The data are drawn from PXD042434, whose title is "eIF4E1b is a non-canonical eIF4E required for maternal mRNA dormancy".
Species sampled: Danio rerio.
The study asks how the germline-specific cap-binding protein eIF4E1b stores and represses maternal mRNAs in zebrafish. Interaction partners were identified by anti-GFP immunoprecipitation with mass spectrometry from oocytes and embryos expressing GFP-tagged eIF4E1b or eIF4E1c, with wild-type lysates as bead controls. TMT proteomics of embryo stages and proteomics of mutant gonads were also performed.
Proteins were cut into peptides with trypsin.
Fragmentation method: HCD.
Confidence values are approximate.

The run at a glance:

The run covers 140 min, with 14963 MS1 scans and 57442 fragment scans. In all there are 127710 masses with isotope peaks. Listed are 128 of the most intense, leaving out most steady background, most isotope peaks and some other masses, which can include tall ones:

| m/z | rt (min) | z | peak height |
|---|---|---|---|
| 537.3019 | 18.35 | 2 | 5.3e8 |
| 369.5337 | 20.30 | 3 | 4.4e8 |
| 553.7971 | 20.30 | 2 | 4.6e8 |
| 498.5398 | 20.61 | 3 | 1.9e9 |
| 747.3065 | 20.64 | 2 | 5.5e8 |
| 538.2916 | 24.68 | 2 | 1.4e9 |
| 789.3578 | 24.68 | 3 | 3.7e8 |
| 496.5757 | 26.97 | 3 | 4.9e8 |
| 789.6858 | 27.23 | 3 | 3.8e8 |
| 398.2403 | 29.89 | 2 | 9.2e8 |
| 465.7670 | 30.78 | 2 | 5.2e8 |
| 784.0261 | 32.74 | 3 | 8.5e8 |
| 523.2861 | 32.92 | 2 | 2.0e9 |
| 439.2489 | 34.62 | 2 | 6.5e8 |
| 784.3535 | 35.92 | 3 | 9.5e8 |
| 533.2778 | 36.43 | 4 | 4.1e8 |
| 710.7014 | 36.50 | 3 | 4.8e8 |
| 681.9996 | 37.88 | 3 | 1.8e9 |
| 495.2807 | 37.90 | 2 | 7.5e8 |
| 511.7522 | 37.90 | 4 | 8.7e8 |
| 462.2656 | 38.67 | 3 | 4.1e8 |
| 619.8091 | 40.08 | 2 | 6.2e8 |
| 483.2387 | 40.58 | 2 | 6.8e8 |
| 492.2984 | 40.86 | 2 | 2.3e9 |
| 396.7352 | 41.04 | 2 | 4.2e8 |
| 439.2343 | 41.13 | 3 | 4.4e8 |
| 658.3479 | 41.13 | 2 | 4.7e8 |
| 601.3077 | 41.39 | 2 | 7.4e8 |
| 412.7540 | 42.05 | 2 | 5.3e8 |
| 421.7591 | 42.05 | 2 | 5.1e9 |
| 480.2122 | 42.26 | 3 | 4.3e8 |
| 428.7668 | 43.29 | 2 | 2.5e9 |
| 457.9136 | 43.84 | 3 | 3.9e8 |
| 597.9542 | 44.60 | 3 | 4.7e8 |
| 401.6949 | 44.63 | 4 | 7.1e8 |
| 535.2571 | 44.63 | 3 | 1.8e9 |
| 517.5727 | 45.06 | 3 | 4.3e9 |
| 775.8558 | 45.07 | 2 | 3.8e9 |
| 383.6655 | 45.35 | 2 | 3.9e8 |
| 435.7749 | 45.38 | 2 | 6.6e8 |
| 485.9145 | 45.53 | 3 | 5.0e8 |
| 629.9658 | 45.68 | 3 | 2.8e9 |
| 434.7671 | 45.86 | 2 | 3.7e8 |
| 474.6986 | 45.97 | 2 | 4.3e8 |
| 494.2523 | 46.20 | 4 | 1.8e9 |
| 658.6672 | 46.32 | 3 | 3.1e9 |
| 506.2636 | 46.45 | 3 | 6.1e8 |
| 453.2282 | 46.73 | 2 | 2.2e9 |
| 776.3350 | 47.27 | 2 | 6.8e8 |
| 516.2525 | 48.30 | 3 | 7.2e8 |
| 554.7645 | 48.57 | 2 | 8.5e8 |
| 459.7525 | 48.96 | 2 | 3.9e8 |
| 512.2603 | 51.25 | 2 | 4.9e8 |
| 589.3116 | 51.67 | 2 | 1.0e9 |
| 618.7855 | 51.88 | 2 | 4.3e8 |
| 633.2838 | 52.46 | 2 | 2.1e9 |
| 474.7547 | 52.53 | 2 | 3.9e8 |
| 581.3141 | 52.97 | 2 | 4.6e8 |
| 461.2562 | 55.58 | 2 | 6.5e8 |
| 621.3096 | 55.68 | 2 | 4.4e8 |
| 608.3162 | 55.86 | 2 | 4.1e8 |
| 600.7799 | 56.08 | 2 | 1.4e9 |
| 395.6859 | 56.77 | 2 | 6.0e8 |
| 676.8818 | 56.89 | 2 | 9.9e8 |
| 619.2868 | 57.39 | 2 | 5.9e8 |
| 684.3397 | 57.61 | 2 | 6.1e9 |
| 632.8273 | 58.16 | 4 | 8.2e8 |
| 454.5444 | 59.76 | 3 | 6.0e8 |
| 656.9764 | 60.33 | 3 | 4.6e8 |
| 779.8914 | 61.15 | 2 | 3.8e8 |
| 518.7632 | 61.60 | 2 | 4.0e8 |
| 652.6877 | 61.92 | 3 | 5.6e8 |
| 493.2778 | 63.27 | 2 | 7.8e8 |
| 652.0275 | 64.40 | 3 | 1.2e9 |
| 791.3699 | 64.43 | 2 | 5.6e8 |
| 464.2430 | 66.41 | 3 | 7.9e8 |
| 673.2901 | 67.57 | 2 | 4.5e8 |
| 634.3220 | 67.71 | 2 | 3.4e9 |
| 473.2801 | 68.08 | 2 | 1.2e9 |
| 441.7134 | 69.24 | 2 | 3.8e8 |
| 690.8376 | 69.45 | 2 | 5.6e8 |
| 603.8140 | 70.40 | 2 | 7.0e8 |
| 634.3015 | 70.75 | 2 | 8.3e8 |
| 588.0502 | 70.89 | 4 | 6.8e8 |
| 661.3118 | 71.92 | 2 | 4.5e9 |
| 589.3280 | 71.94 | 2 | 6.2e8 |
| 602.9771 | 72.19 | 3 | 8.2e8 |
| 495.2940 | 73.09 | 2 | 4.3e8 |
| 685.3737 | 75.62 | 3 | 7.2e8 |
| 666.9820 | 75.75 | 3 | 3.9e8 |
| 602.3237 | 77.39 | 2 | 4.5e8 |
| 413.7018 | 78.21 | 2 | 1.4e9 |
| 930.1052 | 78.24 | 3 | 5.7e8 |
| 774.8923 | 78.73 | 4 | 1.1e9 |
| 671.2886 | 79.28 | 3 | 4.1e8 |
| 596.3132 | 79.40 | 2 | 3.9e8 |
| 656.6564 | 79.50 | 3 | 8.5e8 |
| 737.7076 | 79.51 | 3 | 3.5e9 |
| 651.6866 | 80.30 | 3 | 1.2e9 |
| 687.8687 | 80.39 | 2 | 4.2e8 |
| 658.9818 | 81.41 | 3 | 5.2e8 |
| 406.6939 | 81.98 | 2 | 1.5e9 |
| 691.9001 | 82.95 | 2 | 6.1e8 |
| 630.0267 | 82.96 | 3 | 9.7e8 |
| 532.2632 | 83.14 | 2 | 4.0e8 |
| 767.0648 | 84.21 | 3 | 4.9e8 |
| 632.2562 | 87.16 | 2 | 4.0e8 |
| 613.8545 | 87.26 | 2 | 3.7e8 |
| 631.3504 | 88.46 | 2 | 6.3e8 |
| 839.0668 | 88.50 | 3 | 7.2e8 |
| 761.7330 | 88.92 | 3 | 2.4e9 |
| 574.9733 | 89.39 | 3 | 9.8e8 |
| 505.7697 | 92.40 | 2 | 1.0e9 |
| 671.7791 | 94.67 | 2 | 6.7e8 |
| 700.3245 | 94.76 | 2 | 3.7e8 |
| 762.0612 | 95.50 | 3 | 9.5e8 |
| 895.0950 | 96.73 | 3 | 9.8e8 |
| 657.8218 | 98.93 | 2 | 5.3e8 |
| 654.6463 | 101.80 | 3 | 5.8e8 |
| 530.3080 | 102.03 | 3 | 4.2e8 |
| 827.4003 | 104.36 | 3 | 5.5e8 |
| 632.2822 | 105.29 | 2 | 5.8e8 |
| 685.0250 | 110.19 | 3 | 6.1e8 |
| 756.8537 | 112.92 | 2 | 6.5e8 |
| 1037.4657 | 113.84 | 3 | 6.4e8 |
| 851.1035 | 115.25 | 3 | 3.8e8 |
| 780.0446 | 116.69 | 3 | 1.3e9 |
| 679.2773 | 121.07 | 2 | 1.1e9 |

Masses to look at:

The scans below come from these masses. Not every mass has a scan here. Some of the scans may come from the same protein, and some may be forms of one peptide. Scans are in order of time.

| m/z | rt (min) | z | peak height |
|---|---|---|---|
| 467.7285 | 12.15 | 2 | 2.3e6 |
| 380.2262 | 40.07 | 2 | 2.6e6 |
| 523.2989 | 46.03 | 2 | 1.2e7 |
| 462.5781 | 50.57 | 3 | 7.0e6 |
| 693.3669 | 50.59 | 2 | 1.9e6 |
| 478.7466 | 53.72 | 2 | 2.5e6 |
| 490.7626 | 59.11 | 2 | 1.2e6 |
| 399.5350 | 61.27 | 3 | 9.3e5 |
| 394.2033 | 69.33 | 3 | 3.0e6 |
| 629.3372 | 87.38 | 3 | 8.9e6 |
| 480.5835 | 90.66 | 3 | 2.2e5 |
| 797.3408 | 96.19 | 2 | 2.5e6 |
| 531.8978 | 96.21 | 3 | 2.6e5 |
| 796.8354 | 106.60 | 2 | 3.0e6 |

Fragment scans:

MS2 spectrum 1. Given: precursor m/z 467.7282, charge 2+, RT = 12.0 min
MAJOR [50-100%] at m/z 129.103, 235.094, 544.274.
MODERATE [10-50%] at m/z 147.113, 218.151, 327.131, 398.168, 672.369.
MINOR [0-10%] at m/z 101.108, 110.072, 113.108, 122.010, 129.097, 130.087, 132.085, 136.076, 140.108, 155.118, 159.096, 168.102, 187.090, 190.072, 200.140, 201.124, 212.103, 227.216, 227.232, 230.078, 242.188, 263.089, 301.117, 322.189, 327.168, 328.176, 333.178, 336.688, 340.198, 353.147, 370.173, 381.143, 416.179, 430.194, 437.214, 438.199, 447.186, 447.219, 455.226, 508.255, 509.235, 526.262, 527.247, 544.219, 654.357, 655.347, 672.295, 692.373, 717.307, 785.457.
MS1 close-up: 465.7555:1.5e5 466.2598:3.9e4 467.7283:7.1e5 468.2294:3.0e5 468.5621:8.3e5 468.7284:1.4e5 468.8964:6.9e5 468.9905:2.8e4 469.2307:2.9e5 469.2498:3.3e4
Fragment assignments:
147.11 → y1 +K
218.15 → y2 +A
333.18 → y3 +D
447.22 → y4 +N
544.27 → y5 +P
672.37 → y6 +K
336.69 → y6(2+)
785.46 → y7 +I
263.09 → b2 +C[+45.9877]I
717.31 → b6
129.10 → y1-H2O
130.09 → y1-NH3
200.14 → y2-H2O
201.12 → y2-NH3
430.19 → y4-NH3
526.26 → y5-H2O
527.25 → y5-NH3
654.36 → y6-H2O
655.35 → y6-NH3
328.18 → y6-NH3(2+)
122.01 → a1
235.09 → a2
212.10 → int(PN)
230.08 → int(ND)
242.19 → int(IK)
301.12 → int(NDA)
327.13 → int(PND)
340.20 → int(KPN)
398.17 → int(PNDA)
455.23 → int(KPND)
101.11 → Imm-K
Call: C[+45.9877]IKPNDAK
Conf.: probable, 90%
Source protein: Unconventional myosin-Ic (myo1cb, A0A286Y9H2)

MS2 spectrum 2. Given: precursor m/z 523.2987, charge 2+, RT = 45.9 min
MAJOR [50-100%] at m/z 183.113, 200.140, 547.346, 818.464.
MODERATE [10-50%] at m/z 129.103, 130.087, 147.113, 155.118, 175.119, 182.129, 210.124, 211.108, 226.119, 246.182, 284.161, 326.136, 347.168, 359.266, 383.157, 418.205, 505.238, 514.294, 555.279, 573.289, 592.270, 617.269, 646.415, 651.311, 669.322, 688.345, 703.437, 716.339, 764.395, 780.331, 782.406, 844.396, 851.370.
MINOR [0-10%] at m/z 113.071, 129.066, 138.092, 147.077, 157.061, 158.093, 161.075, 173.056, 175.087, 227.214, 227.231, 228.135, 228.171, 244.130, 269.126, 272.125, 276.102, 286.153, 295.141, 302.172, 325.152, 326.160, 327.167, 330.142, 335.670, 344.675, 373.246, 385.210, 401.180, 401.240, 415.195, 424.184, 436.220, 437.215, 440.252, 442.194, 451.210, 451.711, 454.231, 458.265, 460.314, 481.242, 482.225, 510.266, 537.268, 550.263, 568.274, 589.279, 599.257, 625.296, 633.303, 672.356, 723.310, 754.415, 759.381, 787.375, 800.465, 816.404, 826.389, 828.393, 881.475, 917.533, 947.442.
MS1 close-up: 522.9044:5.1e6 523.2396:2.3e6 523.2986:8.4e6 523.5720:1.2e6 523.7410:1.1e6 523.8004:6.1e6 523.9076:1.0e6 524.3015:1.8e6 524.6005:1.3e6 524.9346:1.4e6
Fragment assignments:
147.11 → y1 +K
246.18 → y2 +V
359.27 → y3 +L
460.31 → y4 +T
547.35 → y5 +S
646.42 → y6 +V
703.44 → y7 +G
818.46 → y8 +D
917.53 → y9 +V
228.14 → b2 +QV
129.10 → y1-H2O
130.09 → y1-NH3
228.17 → y2-H2O
210.12 → b2-H2O
211.11 → b2-NH3
325.15 → b3-H2O
326.14 → b3-NH3
383.16 → b4-NH3
481.24 → b5-H2O
482.23 → b5-NH3
568.27 → b6-H2O
669.32 → b7-H2O
782.41 → b8-H2O
881.48 → b9-H2O
200.14 → a2
514.29 → precursor-H2O(2+)
173.06 → int(DG)
226.12 → int(GVS-H2O)
244.13 → int(GVS)
272.13 → int(VDG)
284.16 → int(STL-H2O)
302.17 → int(STL)
401.24 → int(VSTL)
Call: QVDGVSTLVK
Conf.: secure, 99%
Source protein: Unconventional myosin-Ic (myo1cb, A0A286Y9H2)

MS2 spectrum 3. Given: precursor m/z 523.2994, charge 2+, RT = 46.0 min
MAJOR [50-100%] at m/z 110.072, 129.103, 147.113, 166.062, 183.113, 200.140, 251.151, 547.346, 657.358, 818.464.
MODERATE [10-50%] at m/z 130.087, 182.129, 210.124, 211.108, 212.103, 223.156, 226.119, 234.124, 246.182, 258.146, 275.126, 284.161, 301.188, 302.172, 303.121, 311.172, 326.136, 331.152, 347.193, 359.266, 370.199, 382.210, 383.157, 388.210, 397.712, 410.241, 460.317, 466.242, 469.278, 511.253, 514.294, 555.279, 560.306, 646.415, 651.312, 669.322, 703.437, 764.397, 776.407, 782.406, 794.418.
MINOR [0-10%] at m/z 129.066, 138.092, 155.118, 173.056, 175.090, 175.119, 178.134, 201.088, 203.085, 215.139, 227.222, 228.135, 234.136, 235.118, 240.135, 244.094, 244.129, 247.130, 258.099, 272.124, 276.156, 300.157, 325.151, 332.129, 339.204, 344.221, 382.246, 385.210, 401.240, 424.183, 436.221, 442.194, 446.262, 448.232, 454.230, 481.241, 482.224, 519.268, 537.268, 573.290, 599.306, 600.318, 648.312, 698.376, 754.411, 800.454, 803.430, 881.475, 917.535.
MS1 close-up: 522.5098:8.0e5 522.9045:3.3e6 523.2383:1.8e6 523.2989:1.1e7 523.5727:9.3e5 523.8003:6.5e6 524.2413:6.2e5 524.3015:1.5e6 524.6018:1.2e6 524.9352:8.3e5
The same precursor as scan 2 and at about the same time. The peaks in common include scan 2's y2, y3, y4, y5, y6, y7, y8 and y9.
Fragment assignments:
147.11 → y1 +K
246.18 → y2 +V
359.27 → y3 +L
460.32 → y4 +T
547.35 → y5 +S
646.42 → y6 +V
703.44 → y7 +G
818.46 → y8 +D
917.54 → y9 +V
228.14 → b2 +QV
129.10 → y1-H2O
130.09 → y1-NH3
800.45 → y8-H2O
210.12 → b2-H2O
211.11 → b2-NH3
325.15 → b3-H2O
326.14 → b3-NH3
383.16 → b4-NH3
481.24 → b5-H2O
482.22 → b5-NH3
669.32 → b7-H2O
782.41 → b8-H2O
881.48 → b9-H2O
200.14 → a2
514.29 → precursor-H2O(2+)
226.12 → int(GVS-H2O)
244.13 → int(GVS)
272.12 → int(VDG)
284.16 → int(STL-H2O)
302.17 → int(STL)
401.24 → int(VSTL)
Call: QVDGVSTLVK
Conf.: secure, 99%
Source protein: Unconventional myosin-Ic (myo1cb, A0A286Y9H2)

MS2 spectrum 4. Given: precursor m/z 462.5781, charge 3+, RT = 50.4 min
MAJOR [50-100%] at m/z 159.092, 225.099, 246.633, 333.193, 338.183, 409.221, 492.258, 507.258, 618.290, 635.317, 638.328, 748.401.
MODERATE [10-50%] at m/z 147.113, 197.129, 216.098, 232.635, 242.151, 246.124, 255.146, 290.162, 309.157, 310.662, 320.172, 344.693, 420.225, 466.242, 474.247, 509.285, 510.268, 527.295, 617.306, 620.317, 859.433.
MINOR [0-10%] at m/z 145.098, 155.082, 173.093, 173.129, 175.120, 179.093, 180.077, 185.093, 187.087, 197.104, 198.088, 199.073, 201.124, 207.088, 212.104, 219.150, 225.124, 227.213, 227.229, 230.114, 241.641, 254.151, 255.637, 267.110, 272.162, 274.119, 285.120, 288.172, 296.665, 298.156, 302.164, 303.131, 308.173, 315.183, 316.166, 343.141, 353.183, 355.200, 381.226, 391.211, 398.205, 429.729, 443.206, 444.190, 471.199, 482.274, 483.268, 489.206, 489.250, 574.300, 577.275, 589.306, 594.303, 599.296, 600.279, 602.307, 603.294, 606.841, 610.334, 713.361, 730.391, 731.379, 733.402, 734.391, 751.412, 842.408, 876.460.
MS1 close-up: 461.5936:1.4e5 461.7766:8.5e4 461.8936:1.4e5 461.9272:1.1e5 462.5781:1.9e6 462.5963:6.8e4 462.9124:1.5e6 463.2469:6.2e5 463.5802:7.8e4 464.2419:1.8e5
Fragment assignments:
147.11 → y1 +K
333.19 → y2 +W
420.23 → y3 +S
507.26 → y4 +S
635.32 → y5 +Q
748.40 → y6 +L
876.46 → y7 +Q
225.10 → b2 +HS
338.18 → b3 +L
409.22 → b4 +A
510.27 → b5 +T
255.64 → b5(2+)
638.33 → b6 +Q
751.41 → b7 +L
620.32 → b11(2+)
315.18 → y2-H2O
316.17 → y2-NH3
489.25 → y4-H2O
617.31 → y5-H2O
618.29 → y5-NH3
309.16 → y5-H2O(2+)
730.39 → y6-H2O
731.38 → y6-NH3
859.43 → y7-NH3
429.73 → y7-H2O(2+)
207.09 → b2-H2O
320.17 → b3-H2O
391.21 → b4-H2O
492.26 → b5-H2O
246.63 → b5-H2O(2+)
310.66 → b6-H2O(2+)
733.40 → b7-H2O
734.39 → b7-NH3
197.10 → a2
381.23 → a4
482.27 → a5
610.33 → a6
145.10 → int(AT-CO)
155.08 → int(AT-H2O)
173.09 → int(AT)
173.13 → int(SL-CO)
198.09 → int(QS-H2O)
201.12 → int(SL)
212.10 → int(TQ-H2O)
216.10 → int(QS)
230.11 → int(TQ)
242.15 → int(QL)
246.12 → int(SW-CO)
254.15 → int(SLA-H2O)
272.16 → int(SLA)
274.12 → int(SW)
285.12 → int(QSS-H2O)
303.13 → int(QSS)
159.09 → Imm-W
Call: HSLATQLQSSWK
Conf.: secure, 99%
Source protein: Unconventional myosin-Ic (myo1cb, A0A286Y9H2)

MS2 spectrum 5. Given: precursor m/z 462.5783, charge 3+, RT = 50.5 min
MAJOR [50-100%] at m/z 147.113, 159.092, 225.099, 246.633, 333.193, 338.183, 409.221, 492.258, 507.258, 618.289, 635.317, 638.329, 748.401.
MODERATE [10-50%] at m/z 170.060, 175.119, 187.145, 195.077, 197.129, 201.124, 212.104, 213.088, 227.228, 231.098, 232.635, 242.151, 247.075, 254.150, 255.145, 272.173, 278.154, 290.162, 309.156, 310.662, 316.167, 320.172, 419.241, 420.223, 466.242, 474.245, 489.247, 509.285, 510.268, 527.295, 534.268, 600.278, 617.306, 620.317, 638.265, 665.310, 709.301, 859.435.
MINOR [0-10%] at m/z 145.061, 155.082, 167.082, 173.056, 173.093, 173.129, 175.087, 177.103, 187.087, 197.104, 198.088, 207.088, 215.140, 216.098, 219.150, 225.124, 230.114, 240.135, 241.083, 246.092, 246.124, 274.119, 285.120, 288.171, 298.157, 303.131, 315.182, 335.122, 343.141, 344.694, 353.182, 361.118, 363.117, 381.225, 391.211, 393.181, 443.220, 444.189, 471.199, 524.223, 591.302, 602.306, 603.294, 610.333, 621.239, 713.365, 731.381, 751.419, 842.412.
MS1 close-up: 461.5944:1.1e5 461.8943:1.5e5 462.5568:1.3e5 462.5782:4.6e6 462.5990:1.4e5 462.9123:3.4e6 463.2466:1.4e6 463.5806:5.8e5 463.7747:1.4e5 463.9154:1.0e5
Same precursor as scan 4 and at about the same time. Recurring here: scan 4's b7, b11(2+), y1, y2, y3, y4, y5 and y6.
Fragment assignments:
147.11 → y1 +K
333.19 → y2 +W
420.22 → y3 +S
507.26 → y4 +S
635.32 → y5 +Q
748.40 → y6 +L
225.10 → b2 +HS
338.18 → b3 +L
409.22 → b4 +A
510.27 → b5 +T
638.33 → b6 +Q
751.42 → b7 +L
620.32 → b11(2+)
315.18 → y2-H2O
316.17 → y2-NH3
489.25 → y4-H2O
617.31 → y5-H2O
618.29 → y5-NH3
309.16 → y5-H2O(2+)
731.38 → y6-NH3
859.44 → y7-NH3
207.09 → b2-H2O
320.17 → b3-H2O
391.21 → b4-H2O
492.26 → b5-H2O
246.63 → b5-H2O(2+)
310.66 → b6-H2O(2+)
197.10 → a2
381.23 → a4
610.33 → a6
155.08 → int(AT-H2O)
173.09 → int(AT)
173.13 → int(SL-CO)
198.09 → int(QS-H2O)
201.12 → int(SL)
212.10 → int(TQ-H2O)
216.10 → int(QS)
230.11 → int(TQ)
242.15 → int(QL)
246.12 → int(SW-CO)
274.12 → int(SW)
285.12 → int(QSS-H2O)
303.13 → int(QSS)
159.09 → Imm-W
Call: HSLATQLQSSWK
Conf.: secure, 99%
Source protein: Unconventional myosin-Ic (myo1cb, A0A286Y9H2)

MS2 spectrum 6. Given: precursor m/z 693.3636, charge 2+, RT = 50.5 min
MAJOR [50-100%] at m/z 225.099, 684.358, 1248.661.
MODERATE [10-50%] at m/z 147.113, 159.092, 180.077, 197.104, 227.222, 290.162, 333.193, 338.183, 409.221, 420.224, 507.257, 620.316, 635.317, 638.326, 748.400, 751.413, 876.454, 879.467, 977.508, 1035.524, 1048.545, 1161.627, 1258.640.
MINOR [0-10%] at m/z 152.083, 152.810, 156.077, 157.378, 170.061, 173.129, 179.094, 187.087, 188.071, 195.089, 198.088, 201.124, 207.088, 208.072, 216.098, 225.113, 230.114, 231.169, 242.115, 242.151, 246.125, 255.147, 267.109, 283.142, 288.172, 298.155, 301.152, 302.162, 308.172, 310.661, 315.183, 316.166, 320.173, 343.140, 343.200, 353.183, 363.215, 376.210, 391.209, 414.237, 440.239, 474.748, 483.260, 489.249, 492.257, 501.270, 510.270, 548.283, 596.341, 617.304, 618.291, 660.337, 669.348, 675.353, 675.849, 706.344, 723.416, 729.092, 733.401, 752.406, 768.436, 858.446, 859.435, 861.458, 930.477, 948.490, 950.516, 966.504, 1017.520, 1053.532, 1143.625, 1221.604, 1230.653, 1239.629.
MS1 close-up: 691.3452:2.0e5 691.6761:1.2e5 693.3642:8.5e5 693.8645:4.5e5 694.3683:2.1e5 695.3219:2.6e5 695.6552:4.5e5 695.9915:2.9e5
Same neutral mass as scan 4, in a different charge state and at about the same time. Shared peaks include scan 4's b11(2+), y1, y2, y3, y4, y5, y6 and y7.
Fragment assignments:
147.11 → y1 +K
333.19 → y2 +W
420.22 → y3 +S
507.26 → y4 +S
635.32 → y5 +Q
748.40 → y6 +L
876.45 → y7 +Q
977.51 → y8 +T
1048.55 → y9 +A
1161.63 → y10 +L
1248.66 → y11 +S
225.10 → b2 +HS
338.18 → b3 +L
409.22 → b4 +A
510.27 → b5 +T
638.33 → b6 +Q
751.41 → b7 +L
376.21 → b7(2+)
879.47 → b8 +Q
440.24 → b8(2+)
966.50 → b9 +S
1053.53 → b10 +S
620.32 → b11(2+) +W
315.18 → y2-H2O
316.17 → y2-NH3
489.25 → y4-H2O
617.30 → y5-H2O
618.29 → y5-NH3
858.45 → y7-H2O
859.44 → y7-NH3
1143.63 → y10-H2O
1230.65 → y11-H2O
207.09 → b2-H2O
320.17 → b3-H2O
391.21 → b4-H2O
492.26 → b5-H2O
310.66 → b6-H2O(2+)
733.40 → b7-H2O
861.46 → b8-H2O
948.49 → b9-H2O
474.75 → b9-H2O(2+)
1035.52 → b10-H2O
1221.60 → b11-H2O
197.10 → a2
723.42 → a7
684.36 → precursor-H2O(2+)
173.13 → int(SL-CO)
198.09 → int(QS-H2O)
201.12 → int(SL)
216.10 → int(QS)
230.11 → int(TQ)
242.15 → int(QL)
283.14 → int(ATQ-H2O)
301.15 → int(ATQ)
343.20 → int(TQL)
414.24 → int(LATQ)
159.09 → Imm-W
Call: HSLATQLQSSWK
Conf.: secure, 99%
Source protein: Unconventional myosin-Ic (myo1cb, A0A286Y9H2)

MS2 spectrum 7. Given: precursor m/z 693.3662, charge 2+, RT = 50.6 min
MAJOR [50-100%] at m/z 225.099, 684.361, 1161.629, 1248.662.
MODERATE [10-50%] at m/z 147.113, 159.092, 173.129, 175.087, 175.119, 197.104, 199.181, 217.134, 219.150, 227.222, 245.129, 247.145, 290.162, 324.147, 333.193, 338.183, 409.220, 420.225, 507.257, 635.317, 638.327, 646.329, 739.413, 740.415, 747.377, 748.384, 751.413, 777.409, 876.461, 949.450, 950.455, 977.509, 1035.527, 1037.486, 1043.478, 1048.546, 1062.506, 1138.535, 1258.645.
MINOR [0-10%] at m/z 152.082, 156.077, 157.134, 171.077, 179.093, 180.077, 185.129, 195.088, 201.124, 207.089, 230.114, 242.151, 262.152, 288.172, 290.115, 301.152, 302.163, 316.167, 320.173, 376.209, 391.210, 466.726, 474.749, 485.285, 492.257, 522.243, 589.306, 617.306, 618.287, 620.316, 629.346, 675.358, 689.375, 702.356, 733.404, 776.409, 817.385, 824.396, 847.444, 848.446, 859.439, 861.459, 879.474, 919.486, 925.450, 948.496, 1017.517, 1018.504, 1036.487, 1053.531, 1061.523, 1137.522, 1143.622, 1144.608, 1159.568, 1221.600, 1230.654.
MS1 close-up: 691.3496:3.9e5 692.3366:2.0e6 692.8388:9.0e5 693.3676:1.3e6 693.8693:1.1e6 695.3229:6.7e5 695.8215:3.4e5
Same neutral mass as scan 5, at another charge and at about the same time. The peaks in common include that scan's b6, b7, b11(2+), y1, y2, y3, y4 and y5.
Fragment assignments:
147.11 → y1 +K
333.19 → y2 +W
420.23 → y3 +S
507.26 → y4 +S
635.32 → y5 +Q
876.46 → y7 +QL
977.51 → y8 +T
1048.55 → y9 +A
1161.63 → y10 +L
1248.66 → y11 +S
225.10 → b2 +HS
338.18 → b3 +L
409.22 → b4 +A
638.33 → b6 +TQ
751.41 → b7 +L
376.21 → b7(2+)
879.47 → b8 +Q
1053.53 → b10 +SS
620.32 → b11(2+) +W
316.17 → y2-NH3
617.31 → y5-H2O
618.29 → y5-NH3
859.44 → y7-NH3
1143.62 → y10-H2O
1144.61 → y10-NH3
1230.65 → y11-H2O
207.09 → b2-H2O
320.17 → b3-H2O
391.21 → b4-H2O
492.26 → b5-H2O
733.40 → b7-H2O
861.46 → b8-H2O
948.50 → b9-H2O
474.75 → b9-H2O(2+)
1035.53 → b10-H2O
1221.60 → b11-H2O
197.10 → a2
684.36 → precursor-H2O(2+)
157.13 → int(LA-CO)
173.13 → int(SL-CO)
185.13 → int(LA)
201.12 → int(SL)
230.11 → int(TQ)
242.15 → int(QL)
301.15 → int(ATQ)
159.09 → Imm-W
Call: HSLATQLQSSWK
Conf.: secure, 99%
Source protein: Unconventional myosin-Ic (myo1cb, A0A286Y9H2)

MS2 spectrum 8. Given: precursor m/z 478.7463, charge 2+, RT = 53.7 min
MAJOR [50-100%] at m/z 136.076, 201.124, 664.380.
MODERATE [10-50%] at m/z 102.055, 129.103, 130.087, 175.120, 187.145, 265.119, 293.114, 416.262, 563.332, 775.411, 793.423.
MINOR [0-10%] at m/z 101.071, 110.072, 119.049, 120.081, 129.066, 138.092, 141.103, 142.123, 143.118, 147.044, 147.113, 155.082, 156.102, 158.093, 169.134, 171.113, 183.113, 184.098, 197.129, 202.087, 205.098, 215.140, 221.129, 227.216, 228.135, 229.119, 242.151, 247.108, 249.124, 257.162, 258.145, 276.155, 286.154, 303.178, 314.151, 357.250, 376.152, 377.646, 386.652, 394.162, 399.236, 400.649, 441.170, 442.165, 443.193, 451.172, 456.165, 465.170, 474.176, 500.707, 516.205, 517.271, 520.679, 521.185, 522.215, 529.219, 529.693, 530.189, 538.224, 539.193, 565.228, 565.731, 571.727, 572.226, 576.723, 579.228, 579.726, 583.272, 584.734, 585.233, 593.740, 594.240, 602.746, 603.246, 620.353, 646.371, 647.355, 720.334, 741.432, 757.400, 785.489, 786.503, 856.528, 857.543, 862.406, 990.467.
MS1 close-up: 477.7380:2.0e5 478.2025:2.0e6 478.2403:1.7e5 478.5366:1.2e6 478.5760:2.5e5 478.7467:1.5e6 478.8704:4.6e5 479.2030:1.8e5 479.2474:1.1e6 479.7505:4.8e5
Fragment assignments:
175.12 → y1 +R
303.18 → y2 +Q
416.26 → y3 +L
563.33 → y4 +F
664.38 → y5 +T
793.42 → y6 +E
293.11 → b2 +YE
394.16 → b3 +T
158.09 → y1-NH3
286.15 → y2-NH3
399.24 → y3-NH3
646.37 → y5-H2O
647.36 → y5-NH3
775.41 → y6-H2O
376.15 → b3-H2O
265.12 → a2
221.13 → int(TF-CO)
242.15 → int(LQ)
249.12 → int(TF)
101.07 → Imm-Q
102.06 → Imm-E
120.08 → Imm-F
136.08 → Imm-Y
Call: YETFLQR
Conf.: secure, 99%
Source protein: Unconventional myosin-Ic (myo1cb, A0A286Y9H2)
Probably co-isolated: TIDLGAAAHYTGDK (3+, m/z 478.24): y1 147.11, b2 215.14, y5 583.27, y6 720.33, y8 862.41, y10 990.47

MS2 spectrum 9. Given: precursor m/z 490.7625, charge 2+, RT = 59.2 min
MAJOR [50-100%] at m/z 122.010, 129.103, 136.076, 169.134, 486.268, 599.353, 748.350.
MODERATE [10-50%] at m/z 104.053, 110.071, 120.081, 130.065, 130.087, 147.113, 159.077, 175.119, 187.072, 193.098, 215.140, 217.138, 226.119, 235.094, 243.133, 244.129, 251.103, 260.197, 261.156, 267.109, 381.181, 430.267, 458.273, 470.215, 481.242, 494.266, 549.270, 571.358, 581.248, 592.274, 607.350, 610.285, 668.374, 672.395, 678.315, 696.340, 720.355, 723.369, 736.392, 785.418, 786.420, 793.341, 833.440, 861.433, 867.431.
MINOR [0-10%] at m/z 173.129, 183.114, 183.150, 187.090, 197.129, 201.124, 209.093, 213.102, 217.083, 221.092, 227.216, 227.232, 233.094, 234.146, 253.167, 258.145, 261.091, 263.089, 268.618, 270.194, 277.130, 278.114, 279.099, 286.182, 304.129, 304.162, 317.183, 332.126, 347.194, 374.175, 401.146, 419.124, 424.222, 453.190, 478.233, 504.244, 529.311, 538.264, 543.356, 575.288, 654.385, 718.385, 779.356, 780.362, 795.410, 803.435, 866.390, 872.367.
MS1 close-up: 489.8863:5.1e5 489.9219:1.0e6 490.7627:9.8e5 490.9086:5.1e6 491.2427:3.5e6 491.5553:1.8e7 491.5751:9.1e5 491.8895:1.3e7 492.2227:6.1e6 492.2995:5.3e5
Fragment assignments:
147.11 → y1 +K
234.15 → y2 +S
381.18 → y3 +M[+15.9949]
494.27 → y4 +L
607.35 → y5 +I
736.39 → y6 +E
867.43 → y7 +M
374.18 → b3 +LME
129.10 → y1-H2O
130.09 → y1-NH3
317.18 → y3-CH4SO
430.27 → y4-CH4SO
672.40 → y6-CH4SO
718.39 → y6-H2O
803.44 → y7-CH4SO
217.14 → a2
104.05 → Imm-M
Call: LMEILM[+15.9949]SK
Conf.: probable, 90%
Source protein: Unconventional myosin-Ic (myo1cb, A0A286Y9H2)

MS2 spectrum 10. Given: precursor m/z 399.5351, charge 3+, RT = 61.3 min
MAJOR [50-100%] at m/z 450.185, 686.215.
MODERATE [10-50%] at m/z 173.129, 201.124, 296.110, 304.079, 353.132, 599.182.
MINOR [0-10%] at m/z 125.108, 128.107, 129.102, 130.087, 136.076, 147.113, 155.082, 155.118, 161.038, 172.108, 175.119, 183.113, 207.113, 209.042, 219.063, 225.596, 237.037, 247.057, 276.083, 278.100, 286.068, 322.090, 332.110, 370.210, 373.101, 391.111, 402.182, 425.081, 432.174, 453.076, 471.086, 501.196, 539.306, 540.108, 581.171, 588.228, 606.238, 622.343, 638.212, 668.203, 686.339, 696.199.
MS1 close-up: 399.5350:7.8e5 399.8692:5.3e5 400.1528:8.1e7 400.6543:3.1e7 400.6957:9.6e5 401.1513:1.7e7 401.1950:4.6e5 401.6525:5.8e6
Fragment assignments:
175.12 → y1 +R
539.31 → y4 +NLH
686.34 → y5 +M[+15.9949]
622.34 → y5-CH4SO
136.08 → Imm-Y
Call: YSFLM[+15.9949]NLHR
Conf.: probable, 90%
Source protein: Unconventional myosin-Ic (myo1cb, A0A286Y9H2)

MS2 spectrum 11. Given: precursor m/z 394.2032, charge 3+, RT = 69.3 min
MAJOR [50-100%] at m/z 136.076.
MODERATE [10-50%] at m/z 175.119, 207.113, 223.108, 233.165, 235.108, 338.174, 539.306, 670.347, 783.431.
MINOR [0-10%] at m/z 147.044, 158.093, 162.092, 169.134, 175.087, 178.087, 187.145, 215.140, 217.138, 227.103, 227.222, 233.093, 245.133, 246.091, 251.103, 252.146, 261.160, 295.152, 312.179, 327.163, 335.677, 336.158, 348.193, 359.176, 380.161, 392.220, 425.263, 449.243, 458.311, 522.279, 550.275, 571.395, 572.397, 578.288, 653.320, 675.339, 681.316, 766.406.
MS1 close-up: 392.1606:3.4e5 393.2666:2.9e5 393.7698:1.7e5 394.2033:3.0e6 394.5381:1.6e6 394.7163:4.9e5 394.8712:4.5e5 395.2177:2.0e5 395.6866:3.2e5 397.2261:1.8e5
Against scan 10, this peptide measures about 16.00 Da lighter. Shared peaks include scan 10's y1 and y4. Shifted by that mass: scan 10's y5 to 670.35.
Fragment assignments:
175.12 → y1 +R
312.18 → y2 +H
425.26 → y3 +L
539.31 → y4 +N
670.35 → y5 +M
335.68 → y5(2+)
783.43 → y6 +L
392.22 → y6(2+)
251.10 → b2 +YS
158.09 → y1-NH3
295.15 → y2-NH3
522.28 → y4-NH3
653.32 → y5-NH3
327.16 → y5-NH3(2+)
766.41 → y6-NH3
233.09 → b2-H2O
380.16 → b3-H2O
223.11 → a2
207.11 → int(SF-CO)
217.14 → int(LM-CO)
233.17 → int(FL-CO)
235.11 → int(SF)
245.13 → int(LM)
246.09 → int(MN)
261.16 → int(FL)
348.19 → int(SFL)
359.18 → int(LMN)
136.08 → Imm-Y
Call: YSFLMNLHR
Conf.: secure, 99%
Source protein: Unconventional myosin-Ic (myo1cb, A0A286Y9H2)

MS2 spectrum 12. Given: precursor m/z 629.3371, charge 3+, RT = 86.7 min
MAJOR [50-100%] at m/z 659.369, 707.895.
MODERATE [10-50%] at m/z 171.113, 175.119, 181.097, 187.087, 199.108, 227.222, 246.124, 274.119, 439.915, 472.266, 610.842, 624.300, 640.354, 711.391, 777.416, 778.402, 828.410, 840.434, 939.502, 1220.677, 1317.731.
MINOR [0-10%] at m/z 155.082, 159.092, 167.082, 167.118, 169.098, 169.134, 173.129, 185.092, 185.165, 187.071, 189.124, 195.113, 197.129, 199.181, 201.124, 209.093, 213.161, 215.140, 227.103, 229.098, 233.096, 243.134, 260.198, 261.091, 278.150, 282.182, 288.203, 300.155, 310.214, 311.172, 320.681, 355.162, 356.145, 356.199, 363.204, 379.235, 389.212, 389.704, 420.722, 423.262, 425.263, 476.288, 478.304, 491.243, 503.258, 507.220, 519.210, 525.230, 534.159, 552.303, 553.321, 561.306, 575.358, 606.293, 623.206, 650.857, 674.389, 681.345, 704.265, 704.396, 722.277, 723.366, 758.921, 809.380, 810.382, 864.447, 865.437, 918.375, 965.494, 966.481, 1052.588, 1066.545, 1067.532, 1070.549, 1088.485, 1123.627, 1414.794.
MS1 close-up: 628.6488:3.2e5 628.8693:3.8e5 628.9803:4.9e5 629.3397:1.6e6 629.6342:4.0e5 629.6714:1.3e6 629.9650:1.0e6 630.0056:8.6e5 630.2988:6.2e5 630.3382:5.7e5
Fragment assignments:
175.12 → y1 +R
288.20 → y2 +L
425.26 → y3 +H
553.32 → y4 +Q
640.35 → y5 +S
320.68 → y5(2+)
711.39 → y6 +A
356.20 → y6(2+)
840.43 → y7 +E
420.72 → y7(2+)
939.50 → y8 +V
1052.59 → y9 +L
1123.63 → y10 +A
1220.68 → y11 +P
610.84 → y11(2+)
1317.73 → y12 +P
659.37 → y12(2+)
1414.79 → y13 +P
707.90 → y13(2+)
274.12 → b2 +SW
650.86 → y12-NH3(2+)
246.12 → a2
167.12 → int(PP-CO)
169.10 → int(PA)
171.11 → int(PT-CO)
181.10 → int(PT-H2O)
185.17 → int(LV-CO)
195.11 → int(PP)
199.11 → int(PT)
213.16 → int(LV)
282.18 → int(PAL)
300.16 → int(VEA)
363.20 → int(PPPA)
379.24 → int(PPAL)
476.29 → int(PPPAL)
478.30 → int(PPALV)
561.31 → int(PTPPPA)
575.36 → int(PPPALV)
159.09 → Imm-W
Call: SWPTPPPALVEASQHLR
Conf.: secure, 99%
Source protein: Unconventional myosin-Ic (myo1cb, A0A286Y9H2)

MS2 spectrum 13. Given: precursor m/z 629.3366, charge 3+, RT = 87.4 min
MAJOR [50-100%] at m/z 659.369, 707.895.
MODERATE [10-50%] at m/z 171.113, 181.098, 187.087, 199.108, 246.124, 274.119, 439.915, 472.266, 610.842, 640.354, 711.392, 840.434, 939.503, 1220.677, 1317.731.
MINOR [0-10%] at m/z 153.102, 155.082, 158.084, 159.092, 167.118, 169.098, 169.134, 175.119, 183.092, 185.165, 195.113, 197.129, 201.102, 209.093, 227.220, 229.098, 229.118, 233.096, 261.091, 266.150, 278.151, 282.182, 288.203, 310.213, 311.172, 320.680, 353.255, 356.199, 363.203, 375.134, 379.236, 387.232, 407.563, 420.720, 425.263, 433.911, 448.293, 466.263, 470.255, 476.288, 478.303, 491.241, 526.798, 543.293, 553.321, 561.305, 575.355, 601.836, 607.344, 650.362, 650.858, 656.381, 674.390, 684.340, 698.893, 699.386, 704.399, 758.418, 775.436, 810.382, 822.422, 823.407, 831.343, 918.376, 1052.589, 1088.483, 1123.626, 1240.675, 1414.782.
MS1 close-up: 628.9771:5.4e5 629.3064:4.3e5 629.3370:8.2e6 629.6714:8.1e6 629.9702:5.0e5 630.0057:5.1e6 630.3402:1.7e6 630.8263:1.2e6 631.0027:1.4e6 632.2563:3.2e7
The same precursor as scan 12. Recurring here: that scan's y9, y10, y11, y11(2+), y12, y12(2+), y13 and y13(2+).
Fragment assignments:
175.12 → y1 +R
288.20 → y2 +L
425.26 → y3 +H
553.32 → y4 +Q
640.35 → y5 +S
320.68 → y5(2+)
711.39 → y6 +A
356.20 → y6(2+)
840.43 → y7 +E
420.72 → y7(2+)
939.50 → y8 +V
470.26 → y8(2+)
1052.59 → y9 +L
526.80 → y9(2+)
1123.63 → y10 +A
1220.68 → y11 +P
610.84 → y11(2+)
1317.73 → y12 +P
659.37 → y12(2+)
1414.78 → y13 +P
707.90 → y13(2+)
758.42 → y14(2+) +T
274.12 → b2 +SW
822.42 → y7-H2O
823.41 → y7-NH3
601.84 → y11-H2O(2+)
650.36 → y12-H2O(2+)
650.86 → y12-NH3(2+)
698.89 → y13-H2O(2+)
699.39 → y13-NH3(2+)
246.12 → a2
167.12 → int(PP-CO)
169.10 → int(PA)
171.11 → int(PT-CO)
181.10 → int(PT-H2O)
195.11 → int(PP)
199.11 → int(PT)
229.12 → int(VE)
266.15 → int(PPA)
282.18 → int(PAL)
363.20 → int(PPPA)
379.24 → int(PPAL)
476.29 → int(PPPAL)
478.30 → int(PPALV)
561.31 → int(PTPPPA)
575.36 → int(PPPALV)
607.34 → int(PPALVE)
159.09 → Imm-W
Call: SWPTPPPALVEASQHLR
Conf.: secure, 99%
Source protein: Unconventional myosin-Ic (myo1cb, A0A286Y9H2)

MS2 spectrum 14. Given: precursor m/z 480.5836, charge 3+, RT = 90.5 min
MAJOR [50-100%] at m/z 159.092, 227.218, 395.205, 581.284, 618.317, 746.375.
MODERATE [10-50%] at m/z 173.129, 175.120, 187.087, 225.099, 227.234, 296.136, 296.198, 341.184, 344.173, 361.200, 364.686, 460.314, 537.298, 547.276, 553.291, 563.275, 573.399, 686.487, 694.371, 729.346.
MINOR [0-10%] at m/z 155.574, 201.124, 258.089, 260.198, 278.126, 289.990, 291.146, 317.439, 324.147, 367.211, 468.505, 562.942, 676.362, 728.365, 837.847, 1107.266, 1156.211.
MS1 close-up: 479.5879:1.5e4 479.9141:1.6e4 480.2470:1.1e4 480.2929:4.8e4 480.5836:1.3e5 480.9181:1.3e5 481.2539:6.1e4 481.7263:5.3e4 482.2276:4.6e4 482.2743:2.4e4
Fragment assignments:
175.12 → y1 +R
361.20 → y2 +W
547.28 → y3 +W
618.32 → y4 +A
746.38 → y5 +Q
225.10 → b2 +HS
296.14 → b3 +A
395.21 → b4 +V
581.28 → b5 +W
291.15 → b5(2+)
694.37 → b6 +I
344.17 → y2-NH3
729.35 → y5-NH3
278.13 → b3-H2O
563.28 → b5-H2O
676.36 → b6-H2O
367.21 → a4
553.29 → a5
159.09 → Imm-W
Call: HSAVWIQAWWR
Conf.: secure, 99%
Source protein: Unconventional myosin-Ic (myo1cb, A0A286Y9H2)

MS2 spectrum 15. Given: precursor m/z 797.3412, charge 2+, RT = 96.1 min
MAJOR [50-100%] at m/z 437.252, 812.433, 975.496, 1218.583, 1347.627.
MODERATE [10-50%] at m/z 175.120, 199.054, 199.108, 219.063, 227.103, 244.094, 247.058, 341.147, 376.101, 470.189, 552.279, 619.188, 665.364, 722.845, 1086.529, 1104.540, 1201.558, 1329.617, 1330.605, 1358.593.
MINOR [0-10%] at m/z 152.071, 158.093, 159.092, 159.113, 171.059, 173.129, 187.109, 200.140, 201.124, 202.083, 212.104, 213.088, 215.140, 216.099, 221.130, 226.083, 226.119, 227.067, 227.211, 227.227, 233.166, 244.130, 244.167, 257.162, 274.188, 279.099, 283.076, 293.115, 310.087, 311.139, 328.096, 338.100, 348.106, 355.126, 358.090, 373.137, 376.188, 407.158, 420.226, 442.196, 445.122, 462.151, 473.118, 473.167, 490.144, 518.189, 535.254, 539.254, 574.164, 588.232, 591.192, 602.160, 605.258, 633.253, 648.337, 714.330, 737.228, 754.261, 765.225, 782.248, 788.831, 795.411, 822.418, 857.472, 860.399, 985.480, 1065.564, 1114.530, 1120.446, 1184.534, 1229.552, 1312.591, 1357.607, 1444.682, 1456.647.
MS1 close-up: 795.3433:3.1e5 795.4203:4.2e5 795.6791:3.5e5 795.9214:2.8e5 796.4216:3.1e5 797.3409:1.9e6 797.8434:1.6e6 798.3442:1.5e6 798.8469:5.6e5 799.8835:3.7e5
Fragment assignments:
175.12 → y1 +R
274.19 → y2 +V
437.25 → y3 +Y
552.28 → y4 +D
665.36 → y5 +L
812.43 → y6 +F
975.50 → y7 +Y
1104.54 → y8 +E
1218.58 → y9 +N
1347.63 → y10 +E
1444.68 → y11 +P
722.85 → y11(2+)
247.06 → b2 +C[+45.9877]P
376.10 → b3 +E
490.14 → b4 +N
619.19 → b5 +E
782.25 → b6 +Y
158.09 → y1-NH3
257.16 → y2-NH3
420.23 → y3-NH3
535.25 → y4-NH3
648.34 → y5-NH3
795.41 → y6-NH3
1086.53 → y8-H2O
1201.56 → y9-NH3
1329.62 → y10-H2O
1330.61 → y10-NH3
714.33 → y11-NH3(2+)
358.09 → b3-H2O
473.12 → b4-NH3
602.16 → b5-NH3
765.23 → b6-NH3
219.06 → a2
348.11 → a3
462.15 → a4
591.19 → a5
754.26 → a6
788.83 → precursor-NH3(2+)
199.11 → int(PE-CO)
216.10 → int(EN-CO)
226.08 → int(EN-H2O)
227.10 → int(PE)
244.09 → int(EN)
279.10 → int(DY)
293.12 → int(EY)
311.14 → int(YF)
341.15 → int(PEN)
355.13 → int(ENE-H2O)
373.14 → int(ENE)
376.19 → int(FLD)
407.16 → int(NEY)
470.19 → int(PENE)
539.25 → int(YFLD)
633.25 → int(PENEY)
Call: C[+45.9877]PENEYFLDYVR
Conf.: probable, 90%
Source protein: Unconventional myosin-Ic (myo1cb, A0A286Y9H2)

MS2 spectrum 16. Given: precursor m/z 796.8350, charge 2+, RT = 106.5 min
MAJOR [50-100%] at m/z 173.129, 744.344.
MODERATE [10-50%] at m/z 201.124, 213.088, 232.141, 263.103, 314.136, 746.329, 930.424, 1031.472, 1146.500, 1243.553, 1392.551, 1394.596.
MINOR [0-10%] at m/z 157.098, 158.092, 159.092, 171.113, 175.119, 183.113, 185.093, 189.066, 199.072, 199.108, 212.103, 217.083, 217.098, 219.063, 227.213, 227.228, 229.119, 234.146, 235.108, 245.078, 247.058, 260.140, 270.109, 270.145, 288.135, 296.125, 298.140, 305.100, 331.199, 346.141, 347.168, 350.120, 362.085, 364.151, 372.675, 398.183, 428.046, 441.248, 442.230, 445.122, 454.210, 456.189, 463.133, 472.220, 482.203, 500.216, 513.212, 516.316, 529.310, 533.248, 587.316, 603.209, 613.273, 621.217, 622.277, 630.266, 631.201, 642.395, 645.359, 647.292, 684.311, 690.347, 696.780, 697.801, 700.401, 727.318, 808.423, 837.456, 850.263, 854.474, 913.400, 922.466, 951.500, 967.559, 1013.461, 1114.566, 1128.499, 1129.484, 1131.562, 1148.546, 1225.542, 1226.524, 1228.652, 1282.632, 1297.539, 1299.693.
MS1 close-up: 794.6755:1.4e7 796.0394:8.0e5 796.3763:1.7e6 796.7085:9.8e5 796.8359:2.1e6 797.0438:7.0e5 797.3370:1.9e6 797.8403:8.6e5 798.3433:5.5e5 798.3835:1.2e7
Fragment assignments:
175.12 → y1 +R
232.14 → y2 +G
347.17 → y3 +D
533.25 → y4 +W
647.29 → y5 +N
744.34 → y6 +P
372.68 → y6(2+)
930.42 → y7 +W
1031.47 → y8 +T
1146.50 → y9 +D
1243.55 → y10 +P
622.28 → y10(2+)
1392.55 → y11 +C[+45.9877]
696.78 → y11(2+)
201.12 → b2 +SL
350.12 → b3 +C[+45.9877]
158.09 → y1-NH3
630.27 → y5-NH3
727.32 → y6-NH3
913.40 → y7-NH3
1013.46 → y8-H2O
1128.50 → y9-H2O
1225.54 → y10-H2O
1226.52 → y10-NH3
613.27 → y10-H2O(2+)
183.11 → b2-H2O
173.13 → a2
185.09 → int(PD-CO)
199.07 → int(DT-H2O)
212.10 → int(PN)
213.09 → int(PD)
217.08 → int(DT)
219.06 → int(C[+45.9877]P-CO)
247.06 → int(C[+45.9877]P)
260.14 → int(TW-CO)
288.14 → int(TW)
296.13 → int(PDT-H2O)
314.14 → int(PDT)
362.09 → int(C[+45.9877]PD)
398.18 → int(WPN)
463.13 → int(C[+45.9877]PDT)
500.22 → int(PDTW)
513.21 → int(PNWD)
159.09 → Imm-W
Call: SLC[+45.9877]PDTWPNWDGR
Conf.: probable, 90%
Source protein: Unconventional myosin-Ic (myo1cb, A0A286Y9H2)

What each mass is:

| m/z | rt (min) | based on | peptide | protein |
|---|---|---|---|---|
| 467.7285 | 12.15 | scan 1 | C[+45.9877]IKPNDAK | myo1cb |
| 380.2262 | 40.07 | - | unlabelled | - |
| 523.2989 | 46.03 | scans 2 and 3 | QVDGVSTLVK | myo1cb |
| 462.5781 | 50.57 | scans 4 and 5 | HSLATQLQSSWK | myo1cb |
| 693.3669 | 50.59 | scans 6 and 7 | HSLATQLQSSWK | myo1cb |
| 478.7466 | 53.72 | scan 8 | YETFLQR | myo1cb |
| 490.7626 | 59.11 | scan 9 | LMEILM[+15.9949]SK | myo1cb |
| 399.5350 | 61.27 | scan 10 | YSFLM[+15.9949]NLHR | myo1cb |
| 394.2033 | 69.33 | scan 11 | YSFLMNLHR | myo1cb |
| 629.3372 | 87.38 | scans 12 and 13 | SWPTPPPALVEASQHLR | myo1cb |
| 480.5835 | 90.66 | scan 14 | HSAVWIQAWWR | myo1cb |
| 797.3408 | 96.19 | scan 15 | C[+45.9877]PENEYFLDYVR | myo1cb |
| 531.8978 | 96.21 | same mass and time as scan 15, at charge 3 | C[+45.9877]PENEYFLDYVR | myo1cb |
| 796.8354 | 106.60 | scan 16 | SLC[+45.9877]PDTWPNWDGR | myo1cb |

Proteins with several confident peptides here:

- Scans 1, 2, 3, 4, 5, 6, 7, 8, 9, 10, 11, 12, 13, 14, 15 and 16: 10 peptides of Unconventional myosin-Ic (myo1cb, A0A286Y9H2). These scans cover residues 617-624, 631-638, 674-680, 683-705, 741-752, 765-775, 808-828 and 838-854 of its 1069 residues.